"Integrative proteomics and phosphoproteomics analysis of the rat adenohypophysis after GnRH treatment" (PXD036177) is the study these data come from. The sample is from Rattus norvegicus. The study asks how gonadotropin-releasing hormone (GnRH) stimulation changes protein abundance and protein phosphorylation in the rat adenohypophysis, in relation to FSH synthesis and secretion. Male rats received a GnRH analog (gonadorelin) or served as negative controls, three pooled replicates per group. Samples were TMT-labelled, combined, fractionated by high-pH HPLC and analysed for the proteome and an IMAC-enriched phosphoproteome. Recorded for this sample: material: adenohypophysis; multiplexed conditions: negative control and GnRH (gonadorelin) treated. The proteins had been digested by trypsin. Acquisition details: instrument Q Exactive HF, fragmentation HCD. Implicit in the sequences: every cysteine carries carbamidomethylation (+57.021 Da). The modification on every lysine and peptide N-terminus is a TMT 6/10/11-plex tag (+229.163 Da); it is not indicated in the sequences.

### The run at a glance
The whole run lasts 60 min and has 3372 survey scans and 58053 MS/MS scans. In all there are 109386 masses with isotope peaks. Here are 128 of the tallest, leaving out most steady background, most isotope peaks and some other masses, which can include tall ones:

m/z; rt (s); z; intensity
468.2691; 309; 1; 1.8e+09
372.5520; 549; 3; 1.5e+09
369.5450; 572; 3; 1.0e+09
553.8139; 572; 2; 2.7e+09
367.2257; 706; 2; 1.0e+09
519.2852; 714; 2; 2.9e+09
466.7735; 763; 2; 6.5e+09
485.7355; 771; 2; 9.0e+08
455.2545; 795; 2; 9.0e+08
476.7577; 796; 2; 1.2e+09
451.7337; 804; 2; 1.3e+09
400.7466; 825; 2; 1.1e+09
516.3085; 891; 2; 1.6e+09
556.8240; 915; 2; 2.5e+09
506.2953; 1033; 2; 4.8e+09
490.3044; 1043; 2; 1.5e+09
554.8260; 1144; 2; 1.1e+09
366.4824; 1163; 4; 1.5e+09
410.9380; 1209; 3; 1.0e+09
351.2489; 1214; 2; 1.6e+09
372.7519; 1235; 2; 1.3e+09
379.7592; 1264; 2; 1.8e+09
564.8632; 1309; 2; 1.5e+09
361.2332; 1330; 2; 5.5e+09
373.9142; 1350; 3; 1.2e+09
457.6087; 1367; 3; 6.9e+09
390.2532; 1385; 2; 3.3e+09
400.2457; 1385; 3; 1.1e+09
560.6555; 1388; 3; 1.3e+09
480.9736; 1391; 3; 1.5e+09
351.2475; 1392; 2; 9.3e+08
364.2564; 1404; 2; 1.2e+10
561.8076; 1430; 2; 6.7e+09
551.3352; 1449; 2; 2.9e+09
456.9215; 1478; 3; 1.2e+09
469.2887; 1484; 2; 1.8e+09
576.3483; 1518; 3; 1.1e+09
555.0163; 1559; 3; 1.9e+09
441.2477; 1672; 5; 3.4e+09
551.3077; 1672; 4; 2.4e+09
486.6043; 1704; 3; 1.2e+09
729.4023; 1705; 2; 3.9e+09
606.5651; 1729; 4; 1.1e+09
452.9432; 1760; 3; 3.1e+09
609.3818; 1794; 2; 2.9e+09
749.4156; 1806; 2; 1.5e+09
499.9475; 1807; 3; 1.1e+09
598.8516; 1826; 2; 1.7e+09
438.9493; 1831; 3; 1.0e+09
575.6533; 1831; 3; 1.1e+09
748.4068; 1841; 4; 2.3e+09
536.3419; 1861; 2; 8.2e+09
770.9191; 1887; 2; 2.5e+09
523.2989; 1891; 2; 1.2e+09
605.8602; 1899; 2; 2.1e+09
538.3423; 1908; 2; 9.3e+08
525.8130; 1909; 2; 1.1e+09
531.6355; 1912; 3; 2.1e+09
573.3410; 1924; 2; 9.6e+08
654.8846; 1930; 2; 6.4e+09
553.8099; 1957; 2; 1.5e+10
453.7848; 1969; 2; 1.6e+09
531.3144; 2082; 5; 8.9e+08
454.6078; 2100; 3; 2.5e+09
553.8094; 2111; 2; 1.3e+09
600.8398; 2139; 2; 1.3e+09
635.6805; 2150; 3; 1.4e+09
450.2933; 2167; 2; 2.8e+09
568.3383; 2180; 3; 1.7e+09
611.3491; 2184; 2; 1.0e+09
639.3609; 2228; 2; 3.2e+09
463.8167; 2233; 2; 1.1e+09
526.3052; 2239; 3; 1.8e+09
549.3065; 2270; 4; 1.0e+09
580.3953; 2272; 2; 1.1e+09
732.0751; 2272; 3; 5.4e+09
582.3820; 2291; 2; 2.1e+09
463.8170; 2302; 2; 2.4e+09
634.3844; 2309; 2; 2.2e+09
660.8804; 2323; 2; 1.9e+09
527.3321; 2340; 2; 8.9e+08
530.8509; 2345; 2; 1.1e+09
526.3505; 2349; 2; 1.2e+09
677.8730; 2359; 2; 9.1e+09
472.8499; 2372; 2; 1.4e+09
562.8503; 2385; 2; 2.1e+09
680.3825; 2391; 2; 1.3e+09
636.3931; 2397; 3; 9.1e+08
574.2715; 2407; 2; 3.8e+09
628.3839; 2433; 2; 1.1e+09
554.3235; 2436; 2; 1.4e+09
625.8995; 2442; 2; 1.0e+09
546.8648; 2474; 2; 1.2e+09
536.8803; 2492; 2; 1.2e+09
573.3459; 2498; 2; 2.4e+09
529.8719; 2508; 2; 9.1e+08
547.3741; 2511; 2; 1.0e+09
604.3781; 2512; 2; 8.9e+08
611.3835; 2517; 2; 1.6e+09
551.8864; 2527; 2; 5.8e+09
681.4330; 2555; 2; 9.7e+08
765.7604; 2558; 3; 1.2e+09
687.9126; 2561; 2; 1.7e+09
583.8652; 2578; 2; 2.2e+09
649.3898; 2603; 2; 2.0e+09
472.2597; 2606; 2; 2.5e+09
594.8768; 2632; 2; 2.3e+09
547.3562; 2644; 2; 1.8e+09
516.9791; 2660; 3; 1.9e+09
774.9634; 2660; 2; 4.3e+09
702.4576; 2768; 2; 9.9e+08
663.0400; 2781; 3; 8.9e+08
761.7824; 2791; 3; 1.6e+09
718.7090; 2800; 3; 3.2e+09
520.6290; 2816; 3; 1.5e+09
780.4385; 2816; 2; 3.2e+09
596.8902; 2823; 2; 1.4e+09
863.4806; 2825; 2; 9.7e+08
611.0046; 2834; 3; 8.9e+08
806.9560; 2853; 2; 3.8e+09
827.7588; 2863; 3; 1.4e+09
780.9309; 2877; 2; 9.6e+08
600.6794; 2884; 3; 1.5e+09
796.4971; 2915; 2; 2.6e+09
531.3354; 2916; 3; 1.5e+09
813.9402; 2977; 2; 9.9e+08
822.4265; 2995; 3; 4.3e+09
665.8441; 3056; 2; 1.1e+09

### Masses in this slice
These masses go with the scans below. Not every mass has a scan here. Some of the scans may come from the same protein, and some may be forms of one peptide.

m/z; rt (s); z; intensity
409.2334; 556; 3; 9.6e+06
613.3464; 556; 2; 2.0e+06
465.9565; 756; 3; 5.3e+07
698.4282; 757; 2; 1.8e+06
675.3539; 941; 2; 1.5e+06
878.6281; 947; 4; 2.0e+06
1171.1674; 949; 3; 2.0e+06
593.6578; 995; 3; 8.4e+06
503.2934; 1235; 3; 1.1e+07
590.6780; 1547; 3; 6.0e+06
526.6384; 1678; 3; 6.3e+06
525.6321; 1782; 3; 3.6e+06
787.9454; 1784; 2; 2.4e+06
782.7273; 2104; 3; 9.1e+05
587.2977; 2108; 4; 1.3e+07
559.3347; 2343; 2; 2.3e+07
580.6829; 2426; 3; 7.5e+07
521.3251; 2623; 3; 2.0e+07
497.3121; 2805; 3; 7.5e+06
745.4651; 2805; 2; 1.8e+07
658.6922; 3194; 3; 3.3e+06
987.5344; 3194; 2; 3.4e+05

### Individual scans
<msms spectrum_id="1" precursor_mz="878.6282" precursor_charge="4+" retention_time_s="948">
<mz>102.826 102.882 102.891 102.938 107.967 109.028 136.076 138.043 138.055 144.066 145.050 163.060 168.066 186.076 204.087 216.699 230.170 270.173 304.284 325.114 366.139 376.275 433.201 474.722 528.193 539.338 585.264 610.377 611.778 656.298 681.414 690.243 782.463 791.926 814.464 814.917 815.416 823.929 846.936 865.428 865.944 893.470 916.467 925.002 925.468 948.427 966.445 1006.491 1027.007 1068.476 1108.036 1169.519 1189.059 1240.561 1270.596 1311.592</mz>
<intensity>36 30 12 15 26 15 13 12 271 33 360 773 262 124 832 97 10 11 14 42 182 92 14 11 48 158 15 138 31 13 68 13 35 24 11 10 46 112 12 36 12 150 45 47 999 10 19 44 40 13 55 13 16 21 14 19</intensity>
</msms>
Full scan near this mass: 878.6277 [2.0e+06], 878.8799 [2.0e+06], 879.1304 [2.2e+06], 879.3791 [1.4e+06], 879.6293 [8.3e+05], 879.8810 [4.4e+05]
Ions assigned: {"y1+ +K": 376.275, "y2+ +Y": 539.338, "y2++": 270.173, "y3+ +A": 610.377, "y4+ +A": 681.414, "y5+ +T": 782.463, "b7+": 966.445, "b7-H2O+": 948.427, "HexNAc fragment": 138.055, "HexNAc fragment": 144.066, "HexNAc-2H2O": 168.066, "HexNAc-H2O": 186.076, "HexNAc": 204.087, "HexHexNAc": 366.139, "Hex2HexNAc": 528.193, "Y0++": 823.929, "Y1++": 925.468, "Y2++": 1027.007, "Y3++": 1108.036, "Y4++": 1189.059, "imm. Y": 136.076, "cleaved tag": 230.170}
Top hit: AM(ox)SSN(HexNAc2Hex9)ETAAYK
Confidence: high
Lower-ranked matches: none found
Source protein: dolichyl-diphosphooligosaccharide--protein glycotransferase (Stt3b, A0ABK0L9F4)

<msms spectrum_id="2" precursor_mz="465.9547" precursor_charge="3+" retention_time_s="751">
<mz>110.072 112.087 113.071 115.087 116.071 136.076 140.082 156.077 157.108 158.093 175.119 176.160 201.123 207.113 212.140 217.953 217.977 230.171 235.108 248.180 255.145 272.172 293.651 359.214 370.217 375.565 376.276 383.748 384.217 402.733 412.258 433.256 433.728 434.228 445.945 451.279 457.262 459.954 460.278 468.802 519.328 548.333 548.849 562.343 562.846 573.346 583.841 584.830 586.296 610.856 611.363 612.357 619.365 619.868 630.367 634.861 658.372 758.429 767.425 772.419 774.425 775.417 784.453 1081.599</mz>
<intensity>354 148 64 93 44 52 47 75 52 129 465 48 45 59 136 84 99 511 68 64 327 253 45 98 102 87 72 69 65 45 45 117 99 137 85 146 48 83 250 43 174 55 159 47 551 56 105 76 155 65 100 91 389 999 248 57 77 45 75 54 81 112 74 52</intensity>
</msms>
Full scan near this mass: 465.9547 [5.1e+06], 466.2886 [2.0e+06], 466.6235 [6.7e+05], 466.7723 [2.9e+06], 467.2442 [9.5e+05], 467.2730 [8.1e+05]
Ions assigned: {"y1+ +R": 175.119, "y2+ +P": 272.172, "y4++ +HK": 383.748, "y5++ +G": 412.258, "y6++ +L": 468.802, "y7++ +T": 519.328, "b1+ +E": 359.214, "b3+ +TL": 573.346, "b4+ +G": 630.367, "b5+ +H": 767.425, "b5++": 384.217, "b6++ +K": 562.846, "y1-H2O+": 157.108, "y1-NH3+": 158.093, "y2-NH3+": 255.145, "b4-H2O+": 612.357, "parent-H2O+++": 459.954, "parent-NH3+++": 460.278, "imm. H": 110.072, "imm. R-NH3": 112.087, "cleaved tag": 230.171}
Top hit: ETLGHKPR
Confidence: very high
Lower-ranked matches: none found
Source protein: dolichyl-diphosphooligosaccharide--protein glycotransferase (Stt3b, A0ABK0L9F4)

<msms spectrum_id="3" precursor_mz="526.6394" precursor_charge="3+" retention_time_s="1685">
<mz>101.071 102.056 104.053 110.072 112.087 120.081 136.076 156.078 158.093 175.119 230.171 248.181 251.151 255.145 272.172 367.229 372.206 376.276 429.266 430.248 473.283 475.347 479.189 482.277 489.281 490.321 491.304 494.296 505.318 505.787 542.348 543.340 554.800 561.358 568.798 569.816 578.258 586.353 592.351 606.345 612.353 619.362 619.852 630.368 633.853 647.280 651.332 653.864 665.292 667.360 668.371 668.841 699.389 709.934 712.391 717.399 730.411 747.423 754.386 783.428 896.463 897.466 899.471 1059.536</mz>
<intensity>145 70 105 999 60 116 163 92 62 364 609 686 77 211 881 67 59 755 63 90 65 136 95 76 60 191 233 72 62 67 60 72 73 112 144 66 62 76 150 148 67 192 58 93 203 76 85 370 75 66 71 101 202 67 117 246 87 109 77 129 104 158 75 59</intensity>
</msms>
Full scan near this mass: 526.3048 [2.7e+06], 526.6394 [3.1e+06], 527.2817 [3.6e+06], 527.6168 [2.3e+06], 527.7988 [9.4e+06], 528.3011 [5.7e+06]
Ions assigned: {"y1+ +K": 376.276, "y2+ +N": 490.321, "y3+ +E": 619.362, "y4+ +Q": 747.423, "b2+ +AE": 430.248, "b3+ +I": 543.340, "b4+ +S": 630.368, "b5+ +S": 717.399, "b4-H2O+": 612.353, "b5-H2O+": 699.389, "imm. Q": 101.071, "imm. E": 102.056, "cleaved tag": 230.171}
Top hit: AEISSIQENK selected as M+1
Confidence: very high
Lower-ranked matches: none found
Source protein: Ankycorbin (Rai14, Q5U312)

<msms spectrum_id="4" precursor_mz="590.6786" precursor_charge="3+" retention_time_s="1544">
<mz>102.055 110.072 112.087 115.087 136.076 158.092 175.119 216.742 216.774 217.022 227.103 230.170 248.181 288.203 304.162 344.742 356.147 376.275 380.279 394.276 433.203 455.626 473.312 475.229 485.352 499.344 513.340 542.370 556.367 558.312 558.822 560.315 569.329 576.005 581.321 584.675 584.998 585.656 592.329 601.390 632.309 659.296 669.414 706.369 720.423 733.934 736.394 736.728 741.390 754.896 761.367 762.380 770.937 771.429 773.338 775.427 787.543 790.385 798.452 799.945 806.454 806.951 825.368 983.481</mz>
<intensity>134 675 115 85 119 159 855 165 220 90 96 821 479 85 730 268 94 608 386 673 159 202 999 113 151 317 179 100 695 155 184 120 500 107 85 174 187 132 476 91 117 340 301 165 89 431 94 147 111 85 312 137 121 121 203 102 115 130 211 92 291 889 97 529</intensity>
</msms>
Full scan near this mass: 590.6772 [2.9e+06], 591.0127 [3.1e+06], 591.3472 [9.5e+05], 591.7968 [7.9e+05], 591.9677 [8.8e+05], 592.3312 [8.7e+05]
Ions assigned: {"y1+ +R": 175.119, "y2+ +E": 304.162, "y3+ +E": 433.203, "y5+ +PE": 659.296, "y6+ +N": 773.338, "y8+ +PL": 983.481, "b2++ +TK": 344.742, "b3+ +V": 787.543, "b3++": 394.276, "b5++ +PL": 499.344, "b6++ +N": 556.367, "b8++ +PE": 669.414, "b9++ +E": 733.934, "b10++ +E": 798.452, "y1-NH3+": 158.092, "parent-H2O+++": 584.675, "parent-NH3+++": 584.998, "internal-PEE": 356.147, "imm. E": 102.055, "imm. R-NH3": 112.087, "cleaved tag": 230.170}
Top hit: TKVPLNPEEER
Confidence: very high
Lower-ranked matches: none found
Source protein: RNA-binding protein 34 (Rbm34, Q5M9F1)

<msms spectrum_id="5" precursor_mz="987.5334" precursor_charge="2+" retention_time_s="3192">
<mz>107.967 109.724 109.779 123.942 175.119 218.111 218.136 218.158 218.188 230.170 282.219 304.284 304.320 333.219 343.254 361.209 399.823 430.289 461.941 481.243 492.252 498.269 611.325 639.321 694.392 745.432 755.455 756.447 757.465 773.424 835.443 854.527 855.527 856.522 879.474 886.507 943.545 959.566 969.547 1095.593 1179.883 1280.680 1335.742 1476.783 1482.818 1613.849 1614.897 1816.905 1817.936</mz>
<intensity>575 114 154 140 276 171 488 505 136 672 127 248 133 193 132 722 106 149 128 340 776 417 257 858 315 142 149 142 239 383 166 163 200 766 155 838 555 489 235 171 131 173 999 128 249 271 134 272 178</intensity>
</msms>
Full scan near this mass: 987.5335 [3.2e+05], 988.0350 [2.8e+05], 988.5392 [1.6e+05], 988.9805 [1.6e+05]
Ions assigned: {"y1+ +R": 175.119, "y4+ +PPE": 498.269, "y6+ +PV": 694.392, "y8+ +GQ": 879.474, "y12+": 1335.742, "y13+ +F": 1482.818, "y14+ +M": 1613.849, "b1+ +M": 361.209, "b2+ +M": 492.252, "b3+ +F": 639.321, "b5+ +PV": 835.443, "b7+ +FL": 1095.593, "b9+ +GQ": 1280.680, "b11+ +PV": 1476.783, "y4-NH3+": 481.243, "a1+": 333.219, "a3+": 611.325, "cleaved tag": 230.170}
Top hit: MMFPVFLGQPVPPER
Confidence: very high
Lower-ranked matches: none found
Source protein: glutathione transferase (Gstt3, A0A8I6GKZ0)

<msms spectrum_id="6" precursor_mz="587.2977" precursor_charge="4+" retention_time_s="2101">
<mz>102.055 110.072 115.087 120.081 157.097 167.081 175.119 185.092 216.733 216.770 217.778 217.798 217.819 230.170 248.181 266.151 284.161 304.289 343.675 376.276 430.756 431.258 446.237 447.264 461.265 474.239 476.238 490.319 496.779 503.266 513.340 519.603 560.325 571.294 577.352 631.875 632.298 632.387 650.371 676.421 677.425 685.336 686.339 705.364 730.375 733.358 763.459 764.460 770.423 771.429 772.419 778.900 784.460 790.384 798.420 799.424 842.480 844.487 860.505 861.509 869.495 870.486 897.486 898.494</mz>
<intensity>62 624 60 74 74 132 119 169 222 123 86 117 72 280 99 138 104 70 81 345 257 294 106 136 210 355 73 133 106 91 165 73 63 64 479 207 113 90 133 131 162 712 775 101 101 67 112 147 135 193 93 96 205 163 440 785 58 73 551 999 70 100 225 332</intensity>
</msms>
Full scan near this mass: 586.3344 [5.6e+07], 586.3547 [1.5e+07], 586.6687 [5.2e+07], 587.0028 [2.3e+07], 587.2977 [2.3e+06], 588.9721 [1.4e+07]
Ions assigned: {"y1+ +K": 376.276, "y2+ +H": 513.340, "y9++": 730.375, "y10++ +P": 778.900, "y10+++": 519.603, "b3+ +ESG": 503.266, "b5+ +ET": 733.358, "b6+ +G": 790.384, "y3-H2O+": 632.387, "a5+": 705.364, "imm. E": 102.055, "imm. H": 110.072, "cleaved tag": 230.170}
Top hit: ESGETGPCMEYLLHHK
Confidence: very high
Lower-ranked matches: none found
Source protein: FHF complex subunit HOOK interacting protein 2A (Fhip2a, D4A3I5)
Probably mixed in: EDPNLVPSVSNK, 3+, precursor 586.33. Ions: b2+ 474.239, y2+ 490.319, b3+ 571.294, y3+ 577.352, y4+ 676.421, b4+ 685.336, b5+ 798.420, y6+ 860.505, b6+ 897.486

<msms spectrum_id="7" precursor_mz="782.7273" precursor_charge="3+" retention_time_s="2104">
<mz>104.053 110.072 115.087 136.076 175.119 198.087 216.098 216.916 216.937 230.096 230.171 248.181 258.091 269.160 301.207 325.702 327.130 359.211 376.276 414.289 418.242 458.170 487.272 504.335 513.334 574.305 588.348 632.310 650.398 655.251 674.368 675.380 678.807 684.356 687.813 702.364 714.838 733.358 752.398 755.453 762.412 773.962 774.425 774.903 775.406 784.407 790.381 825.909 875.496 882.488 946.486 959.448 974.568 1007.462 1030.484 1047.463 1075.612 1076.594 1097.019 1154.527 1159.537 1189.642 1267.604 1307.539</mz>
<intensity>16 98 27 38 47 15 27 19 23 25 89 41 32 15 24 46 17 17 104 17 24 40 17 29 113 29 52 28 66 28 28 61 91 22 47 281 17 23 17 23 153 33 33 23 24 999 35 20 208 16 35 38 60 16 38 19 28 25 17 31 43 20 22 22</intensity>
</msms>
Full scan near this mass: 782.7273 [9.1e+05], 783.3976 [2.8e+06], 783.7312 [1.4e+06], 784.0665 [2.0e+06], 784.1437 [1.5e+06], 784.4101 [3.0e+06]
The same neutral mass as scan 6, in a different charge state and at about the same time. Recurring here: that scan's b5+, b6+, y1+ and y2+.
Ions assigned: {"y1+ +K": 376.276, "y2+ +H": 513.334, "y3+ +H": 650.398, "y3++": 325.702, "b1+ +E": 359.211, "b4+ +SGE": 632.310, "b5+ +T": 733.358, "b6+ +G": 790.381, "b8+ +PC": 1047.463, "b10+ +ME": 1307.539, "imm. M": 104.053, "imm. H": 110.072, "imm. Y": 136.076, "cleaved tag": 230.171}
Top hit: ESGETGPCMEYLLHHK
Confidence: very high
Lower-ranked matches: none found
Source protein: FHF complex subunit HOOK interacting protein 2A (Fhip2a, D4A3I5)

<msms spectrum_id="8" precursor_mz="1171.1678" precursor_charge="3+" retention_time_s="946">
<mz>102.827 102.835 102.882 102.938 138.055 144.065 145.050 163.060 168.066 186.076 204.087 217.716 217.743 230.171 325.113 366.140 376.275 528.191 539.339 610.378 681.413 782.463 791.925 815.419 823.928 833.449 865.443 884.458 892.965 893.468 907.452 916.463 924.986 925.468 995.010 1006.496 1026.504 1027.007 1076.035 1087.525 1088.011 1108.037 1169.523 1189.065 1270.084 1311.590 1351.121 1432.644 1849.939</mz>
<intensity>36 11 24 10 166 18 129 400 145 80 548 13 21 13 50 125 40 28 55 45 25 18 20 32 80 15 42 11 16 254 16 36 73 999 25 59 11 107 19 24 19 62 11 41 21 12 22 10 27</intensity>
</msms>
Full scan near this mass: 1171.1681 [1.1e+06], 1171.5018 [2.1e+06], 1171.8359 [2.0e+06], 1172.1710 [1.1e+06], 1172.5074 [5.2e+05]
Ions assigned: {"y1+ +K": 376.275, "y2+ +Y": 539.339, "y3+ +A": 610.378, "y4+ +A": 681.413, "y5+ +T": 782.463, "HexNAc fragment": 138.055, "HexNAc fragment": 144.065, "HexNAc-2H2O": 168.066, "HexNAc-H2O": 186.076, "HexNAc": 204.087, "HexHexNAc": 366.140, "Hex2HexNAc": 528.191, "Y0++": 823.928, "Y1++": 925.468, "Y2++": 1027.007, "Y3++": 1108.037, "Y4++": 1189.065, "Y5++": 1270.084, "Y1+": 1849.939, "cleaved tag": 230.171}
Top hit: AM(ox)SSN(HexNAc2Hex9)ETAAYK
Confidence: high
Lower-ranked matches: none found
Source protein: dolichyl-diphosphooligosaccharide--protein glycotransferase (Stt3b, A0ABK0L9F4)

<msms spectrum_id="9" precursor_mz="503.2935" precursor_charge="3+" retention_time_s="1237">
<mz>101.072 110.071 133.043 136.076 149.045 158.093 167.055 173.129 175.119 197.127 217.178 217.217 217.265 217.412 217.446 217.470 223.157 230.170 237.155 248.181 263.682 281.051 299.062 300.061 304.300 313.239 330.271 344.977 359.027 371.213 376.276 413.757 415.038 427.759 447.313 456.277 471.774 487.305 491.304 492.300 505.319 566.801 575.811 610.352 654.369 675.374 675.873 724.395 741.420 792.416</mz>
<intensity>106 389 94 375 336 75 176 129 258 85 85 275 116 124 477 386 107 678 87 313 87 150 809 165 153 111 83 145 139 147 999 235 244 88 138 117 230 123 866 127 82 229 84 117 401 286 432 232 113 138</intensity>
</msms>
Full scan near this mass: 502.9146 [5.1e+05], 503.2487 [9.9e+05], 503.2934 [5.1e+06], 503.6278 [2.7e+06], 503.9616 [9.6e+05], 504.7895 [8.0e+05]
Ions assigned: {"y1+ +K": 376.276, "y2+ +D": 491.304, "y3+ +Y": 654.369, "b2++ +RS": 237.155, "b5+ +PGN": 741.420, "b5++": 371.213, "b6++ +L": 427.759, "b8++ +YD": 566.801, "b2-NH3+": 456.277, "b4-NH3+": 610.352, "b5-NH3+": 724.395, "imm. Y": 136.076, "cleaved tag": 230.170}
Top hit: RSPGNLYDK
Confidence: high
Lower-ranked matches: none found
Source protein: dolichyl-diphosphooligosaccharide--protein glycotransferase (Stt3b, A0ABK0L9F4)

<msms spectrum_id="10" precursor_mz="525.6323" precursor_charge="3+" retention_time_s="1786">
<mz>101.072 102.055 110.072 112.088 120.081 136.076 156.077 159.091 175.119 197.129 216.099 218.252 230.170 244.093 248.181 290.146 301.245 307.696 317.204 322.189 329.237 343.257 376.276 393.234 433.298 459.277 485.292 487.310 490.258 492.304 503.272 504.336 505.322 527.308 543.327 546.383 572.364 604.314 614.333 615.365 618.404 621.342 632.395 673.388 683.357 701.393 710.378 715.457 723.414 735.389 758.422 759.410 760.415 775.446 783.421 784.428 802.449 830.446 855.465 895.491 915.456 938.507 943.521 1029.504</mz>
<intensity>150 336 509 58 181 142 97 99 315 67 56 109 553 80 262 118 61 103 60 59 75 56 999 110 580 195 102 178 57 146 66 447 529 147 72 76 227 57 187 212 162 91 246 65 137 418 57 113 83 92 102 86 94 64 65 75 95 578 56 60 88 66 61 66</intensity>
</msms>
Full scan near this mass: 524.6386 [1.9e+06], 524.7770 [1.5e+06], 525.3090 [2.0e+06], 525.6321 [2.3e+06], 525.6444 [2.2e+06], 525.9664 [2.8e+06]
Ions assigned: {"y1+ +K": 376.276, "y2+ +G": 433.298, "y3+ +L": 546.383, "y5+ +DN": 775.446, "b1+ +S": 317.204, "b3+ +PA": 485.292, "b4+ +E": 614.333, "b7+ +SVD": 915.456, "b8+ +N": 1029.504, "y5-NH3+": 758.422, "y10-NH3++": 621.342, "b5-H2O+": 683.357, "imm. E": 102.055, "cleaved tag": 230.170}
Top hit: SPAESVDNLGK
Confidence: very high
Lower-ranked matches: none found
Source protein: Ankycorbin (Rai14, Q5U312)

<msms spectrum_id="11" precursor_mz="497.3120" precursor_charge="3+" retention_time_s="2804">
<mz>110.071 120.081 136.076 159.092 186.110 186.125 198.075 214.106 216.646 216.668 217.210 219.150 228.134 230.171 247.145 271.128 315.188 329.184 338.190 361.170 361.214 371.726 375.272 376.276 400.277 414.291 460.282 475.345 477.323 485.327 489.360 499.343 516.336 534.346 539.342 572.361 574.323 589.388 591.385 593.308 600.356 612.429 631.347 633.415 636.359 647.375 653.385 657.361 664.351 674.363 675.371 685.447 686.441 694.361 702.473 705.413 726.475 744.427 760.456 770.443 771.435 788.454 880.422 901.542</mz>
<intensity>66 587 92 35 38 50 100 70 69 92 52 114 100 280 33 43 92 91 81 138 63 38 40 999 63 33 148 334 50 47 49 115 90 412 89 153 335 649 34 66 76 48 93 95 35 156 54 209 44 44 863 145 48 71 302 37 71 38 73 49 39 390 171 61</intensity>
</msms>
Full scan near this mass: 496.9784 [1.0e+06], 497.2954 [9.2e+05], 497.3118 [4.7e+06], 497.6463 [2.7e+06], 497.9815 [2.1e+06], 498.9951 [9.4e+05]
Ions assigned: {"y1+ +K": 376.276, "y2+ +V": 475.345, "y3+ +N": 589.388, "y4+ +L": 702.473, "b1+ +M": 361.214, "b2+ +V": 460.282, "b3+ +N": 574.323, "b4+ +T": 675.371, "b5+ +L": 788.454, "b6+ +L": 901.542, "y3-NH3+": 572.361, "y4-NH3+": 685.447, "b4-H2O+": 657.361, "b5-H2O+": 770.443, "b5-NH3+": 771.435, "a4+": 647.375, "a5+": 760.456, "internal-LN": 228.134, "internal-NTL": 329.184, "cleaved tag": 230.171}
Top hit: MVNTLLNVK
Confidence: very high
Lower-ranked matches: none found
Source protein: D-aminoacyl-tRNA deacylase 2 (Dtd2, A6HBI1)

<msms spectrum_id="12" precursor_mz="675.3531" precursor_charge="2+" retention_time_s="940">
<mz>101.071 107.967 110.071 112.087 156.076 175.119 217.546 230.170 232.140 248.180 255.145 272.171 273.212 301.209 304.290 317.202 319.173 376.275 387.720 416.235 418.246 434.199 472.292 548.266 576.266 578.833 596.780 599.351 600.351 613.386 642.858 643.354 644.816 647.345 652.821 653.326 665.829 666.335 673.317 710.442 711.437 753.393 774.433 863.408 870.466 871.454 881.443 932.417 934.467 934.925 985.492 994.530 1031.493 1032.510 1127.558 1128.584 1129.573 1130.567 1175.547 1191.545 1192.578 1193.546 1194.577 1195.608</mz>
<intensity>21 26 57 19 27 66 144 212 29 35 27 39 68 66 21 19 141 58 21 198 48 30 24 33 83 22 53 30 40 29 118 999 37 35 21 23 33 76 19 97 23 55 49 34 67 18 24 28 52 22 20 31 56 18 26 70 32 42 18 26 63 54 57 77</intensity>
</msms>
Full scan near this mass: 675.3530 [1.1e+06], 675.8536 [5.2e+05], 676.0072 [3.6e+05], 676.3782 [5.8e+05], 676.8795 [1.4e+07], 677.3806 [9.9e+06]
Ions assigned: {"y1+ +K": 376.275, "y5+": 774.433, "y5++": 387.720, "y6+ +C": 934.467, "b1+ +A": 301.209, "b2+ +D": 416.235, "b3+ +C": 576.266, "b4+ +P": 673.317, "y4-CH4SO+": 613.386, "y5-CH4SO+": 710.442, "y6-CH4SO+": 870.466, "y7-CH4SO+": 985.492, "y7-H2O+": 1031.493, "a1+": 273.212, "a3+": 548.266, "parent-CH4SO++": 643.354, "parent-H2O++": 666.335, "cleaved tag": 230.170}
Top hit: ADCPPGM(ox)K
Confidence: high
Lower-ranked matches: none found
Source protein: FHF complex subunit HOOK interacting protein 2A (Fhip2a, D4A3I5)

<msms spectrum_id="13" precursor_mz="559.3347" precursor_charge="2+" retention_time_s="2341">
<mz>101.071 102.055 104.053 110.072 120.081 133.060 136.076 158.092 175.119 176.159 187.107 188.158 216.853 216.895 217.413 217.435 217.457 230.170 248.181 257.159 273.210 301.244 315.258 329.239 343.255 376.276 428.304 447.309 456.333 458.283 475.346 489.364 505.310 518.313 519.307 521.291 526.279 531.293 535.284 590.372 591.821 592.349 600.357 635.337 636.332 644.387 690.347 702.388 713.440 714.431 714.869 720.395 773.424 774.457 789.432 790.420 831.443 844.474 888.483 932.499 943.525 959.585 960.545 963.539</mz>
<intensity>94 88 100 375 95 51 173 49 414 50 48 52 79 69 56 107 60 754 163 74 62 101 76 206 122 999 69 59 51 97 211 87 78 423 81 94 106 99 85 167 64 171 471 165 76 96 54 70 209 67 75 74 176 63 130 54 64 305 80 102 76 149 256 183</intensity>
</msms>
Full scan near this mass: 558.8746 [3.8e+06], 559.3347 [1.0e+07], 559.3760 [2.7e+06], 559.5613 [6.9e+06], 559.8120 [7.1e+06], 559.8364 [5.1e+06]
Ions assigned: {"y1+ +R": 175.119, "y4+ +LMV": 518.313, "y7+ +VGD": 789.432, "b1+ +V": 329.239, "b2+ +V": 428.304, "b4+ +GD": 600.357, "b5+ +L": 713.440, "b6+ +M": 844.474, "y1-NH3+": 158.092, "y2-NH3+": 257.159, "a1+": 301.244, "imm. M": 104.053, "cleaved tag": 230.170}
Top hit: VVGDLMVR
Confidence: very high
Lower-ranked matches: none found
Source protein: FHF complex subunit HOOK interacting protein 2A (Fhip2a, D4A3I5)

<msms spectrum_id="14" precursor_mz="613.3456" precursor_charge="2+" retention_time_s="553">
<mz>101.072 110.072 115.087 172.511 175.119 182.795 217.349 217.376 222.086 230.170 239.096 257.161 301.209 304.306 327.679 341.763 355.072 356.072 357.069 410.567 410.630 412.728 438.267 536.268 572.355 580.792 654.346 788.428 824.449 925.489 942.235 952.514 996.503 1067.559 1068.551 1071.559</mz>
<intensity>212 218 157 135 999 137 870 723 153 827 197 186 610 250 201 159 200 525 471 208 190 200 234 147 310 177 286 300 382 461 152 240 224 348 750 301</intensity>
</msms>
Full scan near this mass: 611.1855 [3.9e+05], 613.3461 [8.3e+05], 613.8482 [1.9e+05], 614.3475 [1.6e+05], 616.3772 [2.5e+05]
Ions assigned: {"y1+ +R": 175.119, "y5+": 572.355, "y7+ +SE": 788.428, "y8+ +H": 925.489, "b1+ +A": 301.209, "b2+ +H": 438.267, "b4+ +SE": 654.346, "b4++": 327.679, "b6+ +VA": 824.449, "b6++": 412.728, "b7+ +Q": 952.514, "y2-NH3+": 257.161, "imm. Q": 101.072, "imm. H": 110.072, "cleaved tag": 230.170}
Top hit: AHSEVAQVR
Confidence: very high
Lower-ranked matches: none found
Source protein: Ankycorbin (Rai14, Q5U312)

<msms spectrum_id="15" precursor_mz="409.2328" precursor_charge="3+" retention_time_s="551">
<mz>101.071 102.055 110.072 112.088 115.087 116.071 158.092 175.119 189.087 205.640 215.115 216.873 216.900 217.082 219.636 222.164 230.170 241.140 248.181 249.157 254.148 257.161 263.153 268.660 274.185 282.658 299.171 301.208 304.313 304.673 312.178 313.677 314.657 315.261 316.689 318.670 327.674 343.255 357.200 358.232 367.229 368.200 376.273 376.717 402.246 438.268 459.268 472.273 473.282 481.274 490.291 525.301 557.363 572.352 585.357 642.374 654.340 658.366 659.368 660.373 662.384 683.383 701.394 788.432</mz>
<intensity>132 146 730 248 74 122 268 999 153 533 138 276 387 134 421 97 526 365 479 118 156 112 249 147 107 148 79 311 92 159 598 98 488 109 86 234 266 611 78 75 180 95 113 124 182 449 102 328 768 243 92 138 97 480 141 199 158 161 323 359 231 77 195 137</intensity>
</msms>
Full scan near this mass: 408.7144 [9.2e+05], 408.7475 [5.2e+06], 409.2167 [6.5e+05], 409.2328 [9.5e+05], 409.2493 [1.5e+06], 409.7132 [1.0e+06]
Same neutral mass as scan 14, in a different charge state and at about the same time. Recurring here: that scan's b1+, b2+, b4+, b4++, y1+, y5+ and y7+.
Ions assigned: {"y1+ +R": 175.119, "y2+ +V": 274.185, "y3+ +Q": 402.246, "y4+ +A": 473.282, "y5+ +V": 572.352, "y6+ +E": 701.394, "y7+ +S": 788.432, "b1+ +A": 301.208, "b2+ +H": 438.268, "b2++": 219.636, "b3+ +S": 525.301, "b3++": 263.153, "b4+ +E": 654.340, "b4++": 327.674, "y1-NH3+": 158.092, "y2-NH3+": 257.161, "y6-H2O+": 683.383, "b3-H2O++": 254.148, "b4-H2O++": 318.670, "b5-H2O++": 368.200, "internal-SE-CO": 189.087, "internal-SE": 217.082, "internal-VAQ": 299.171, "imm. Q": 101.071, "imm. E": 102.055, "imm. H": 110.072, "imm. R-NH3": 112.088, "cleaved tag": 230.170}
Top hit: AHSEVAQVR
Confidence: very high
Lower-ranked matches: none found
Source protein: Ankycorbin (Rai14, Q5U312)

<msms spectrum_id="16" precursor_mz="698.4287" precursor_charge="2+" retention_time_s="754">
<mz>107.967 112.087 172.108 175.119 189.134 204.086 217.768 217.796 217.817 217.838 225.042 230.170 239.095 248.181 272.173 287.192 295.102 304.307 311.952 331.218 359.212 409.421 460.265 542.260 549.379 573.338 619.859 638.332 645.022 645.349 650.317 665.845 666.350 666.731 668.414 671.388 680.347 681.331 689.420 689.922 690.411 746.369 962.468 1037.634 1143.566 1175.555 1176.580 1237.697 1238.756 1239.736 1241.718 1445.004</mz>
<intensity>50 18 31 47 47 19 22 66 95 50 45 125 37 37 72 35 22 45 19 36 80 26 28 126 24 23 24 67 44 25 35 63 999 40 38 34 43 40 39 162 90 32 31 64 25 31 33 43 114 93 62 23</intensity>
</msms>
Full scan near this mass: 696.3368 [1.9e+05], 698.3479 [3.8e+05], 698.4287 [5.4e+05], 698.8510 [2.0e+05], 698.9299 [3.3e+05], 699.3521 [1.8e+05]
Same neutral mass as scan 2, in a different charge state and at about the same time. The peaks in common include scan 2's b1+, b3+, y1+ and y2+.
Ions assigned: {"y1+ +R": 175.119, "y2+ +P": 272.173, "y7+": 1037.634, "b1+ +E": 359.212, "b2+ +T": 460.265, "b3+ +L": 573.338, "a1+": 331.218, "parent-H2O++": 689.420, "parent-NH3++": 689.922, "imm. R-NH3": 112.087, "cleaved tag": 230.170}
Top hit: ETLGHKPR
Confidence: high
Lower-ranked matches: none found
Source protein: dolichyl-diphosphooligosaccharide--protein glycotransferase (Stt3b, A0ABK0L9F4)

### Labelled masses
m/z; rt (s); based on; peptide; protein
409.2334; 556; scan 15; AHSEVAQVR; Rai14
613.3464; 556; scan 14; AHSEVAQVR; Rai14
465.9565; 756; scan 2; ETLGHKPR; Stt3b
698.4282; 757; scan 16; ETLGHKPR; Stt3b
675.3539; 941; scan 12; ADCPPGM(ox)K; Fhip2a
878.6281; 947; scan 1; AM(ox)SSN(HexNAc2Hex9)ETAAYK; Stt3b
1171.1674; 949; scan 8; AM(ox)SSN(HexNAc2Hex9)ETAAYK; Stt3b
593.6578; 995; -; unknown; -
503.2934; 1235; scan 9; RSPGNLYDK; Stt3b
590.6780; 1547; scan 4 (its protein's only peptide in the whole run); TKVPLNPEEER; Rbm34 (rests on one peptide)
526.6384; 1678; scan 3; AEISSIQENK selected as M+1; Rai14
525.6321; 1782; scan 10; SPAESVDNLGK; Rai14
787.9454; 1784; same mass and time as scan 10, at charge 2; SPAESVDNLGK; Rai14
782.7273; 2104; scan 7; ESGETGPCMEYLLHHK; Fhip2a
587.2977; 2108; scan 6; ESGETGPCMEYLLHHK; Fhip2a
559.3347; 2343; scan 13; VVGDLMVR; Fhip2a
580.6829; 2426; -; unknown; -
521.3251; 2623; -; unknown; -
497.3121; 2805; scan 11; MVNTLLNVK; Dtd2
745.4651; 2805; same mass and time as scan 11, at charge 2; MVNTLLNVK; Dtd2
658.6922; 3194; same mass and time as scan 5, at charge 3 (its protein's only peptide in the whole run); MMFPVFLGQPVPPER; Gstt3 (rests on one peptide)
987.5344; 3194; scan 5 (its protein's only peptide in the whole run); MMFPVFLGQPVPPER; Gstt3 (rests on one peptide)

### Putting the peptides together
- Scans 1, 2, 8, 9 and 16: 3 peptides of dolichyl-diphosphooligosaccharide--protein glycotransferase (Stt3b, A0ABK0L9F4). These scans cover residues 503-511, 635-645 and 777-784 of its 859 residues.
- Scans 3, 10, 14 and 15: 3 peptides of Ankycorbin (Rai14, Q5U312). These scans cover residues 110-120, 314-323 and 815-823 of its 978 residues.
- Scans 6, 7, 12 and 13: 3 peptides of FHF complex subunit HOOK interacting protein 2A (Fhip2a, D4A3I5). These scans cover residues 103-118, 129-136 and 728-735 of its 796 residues.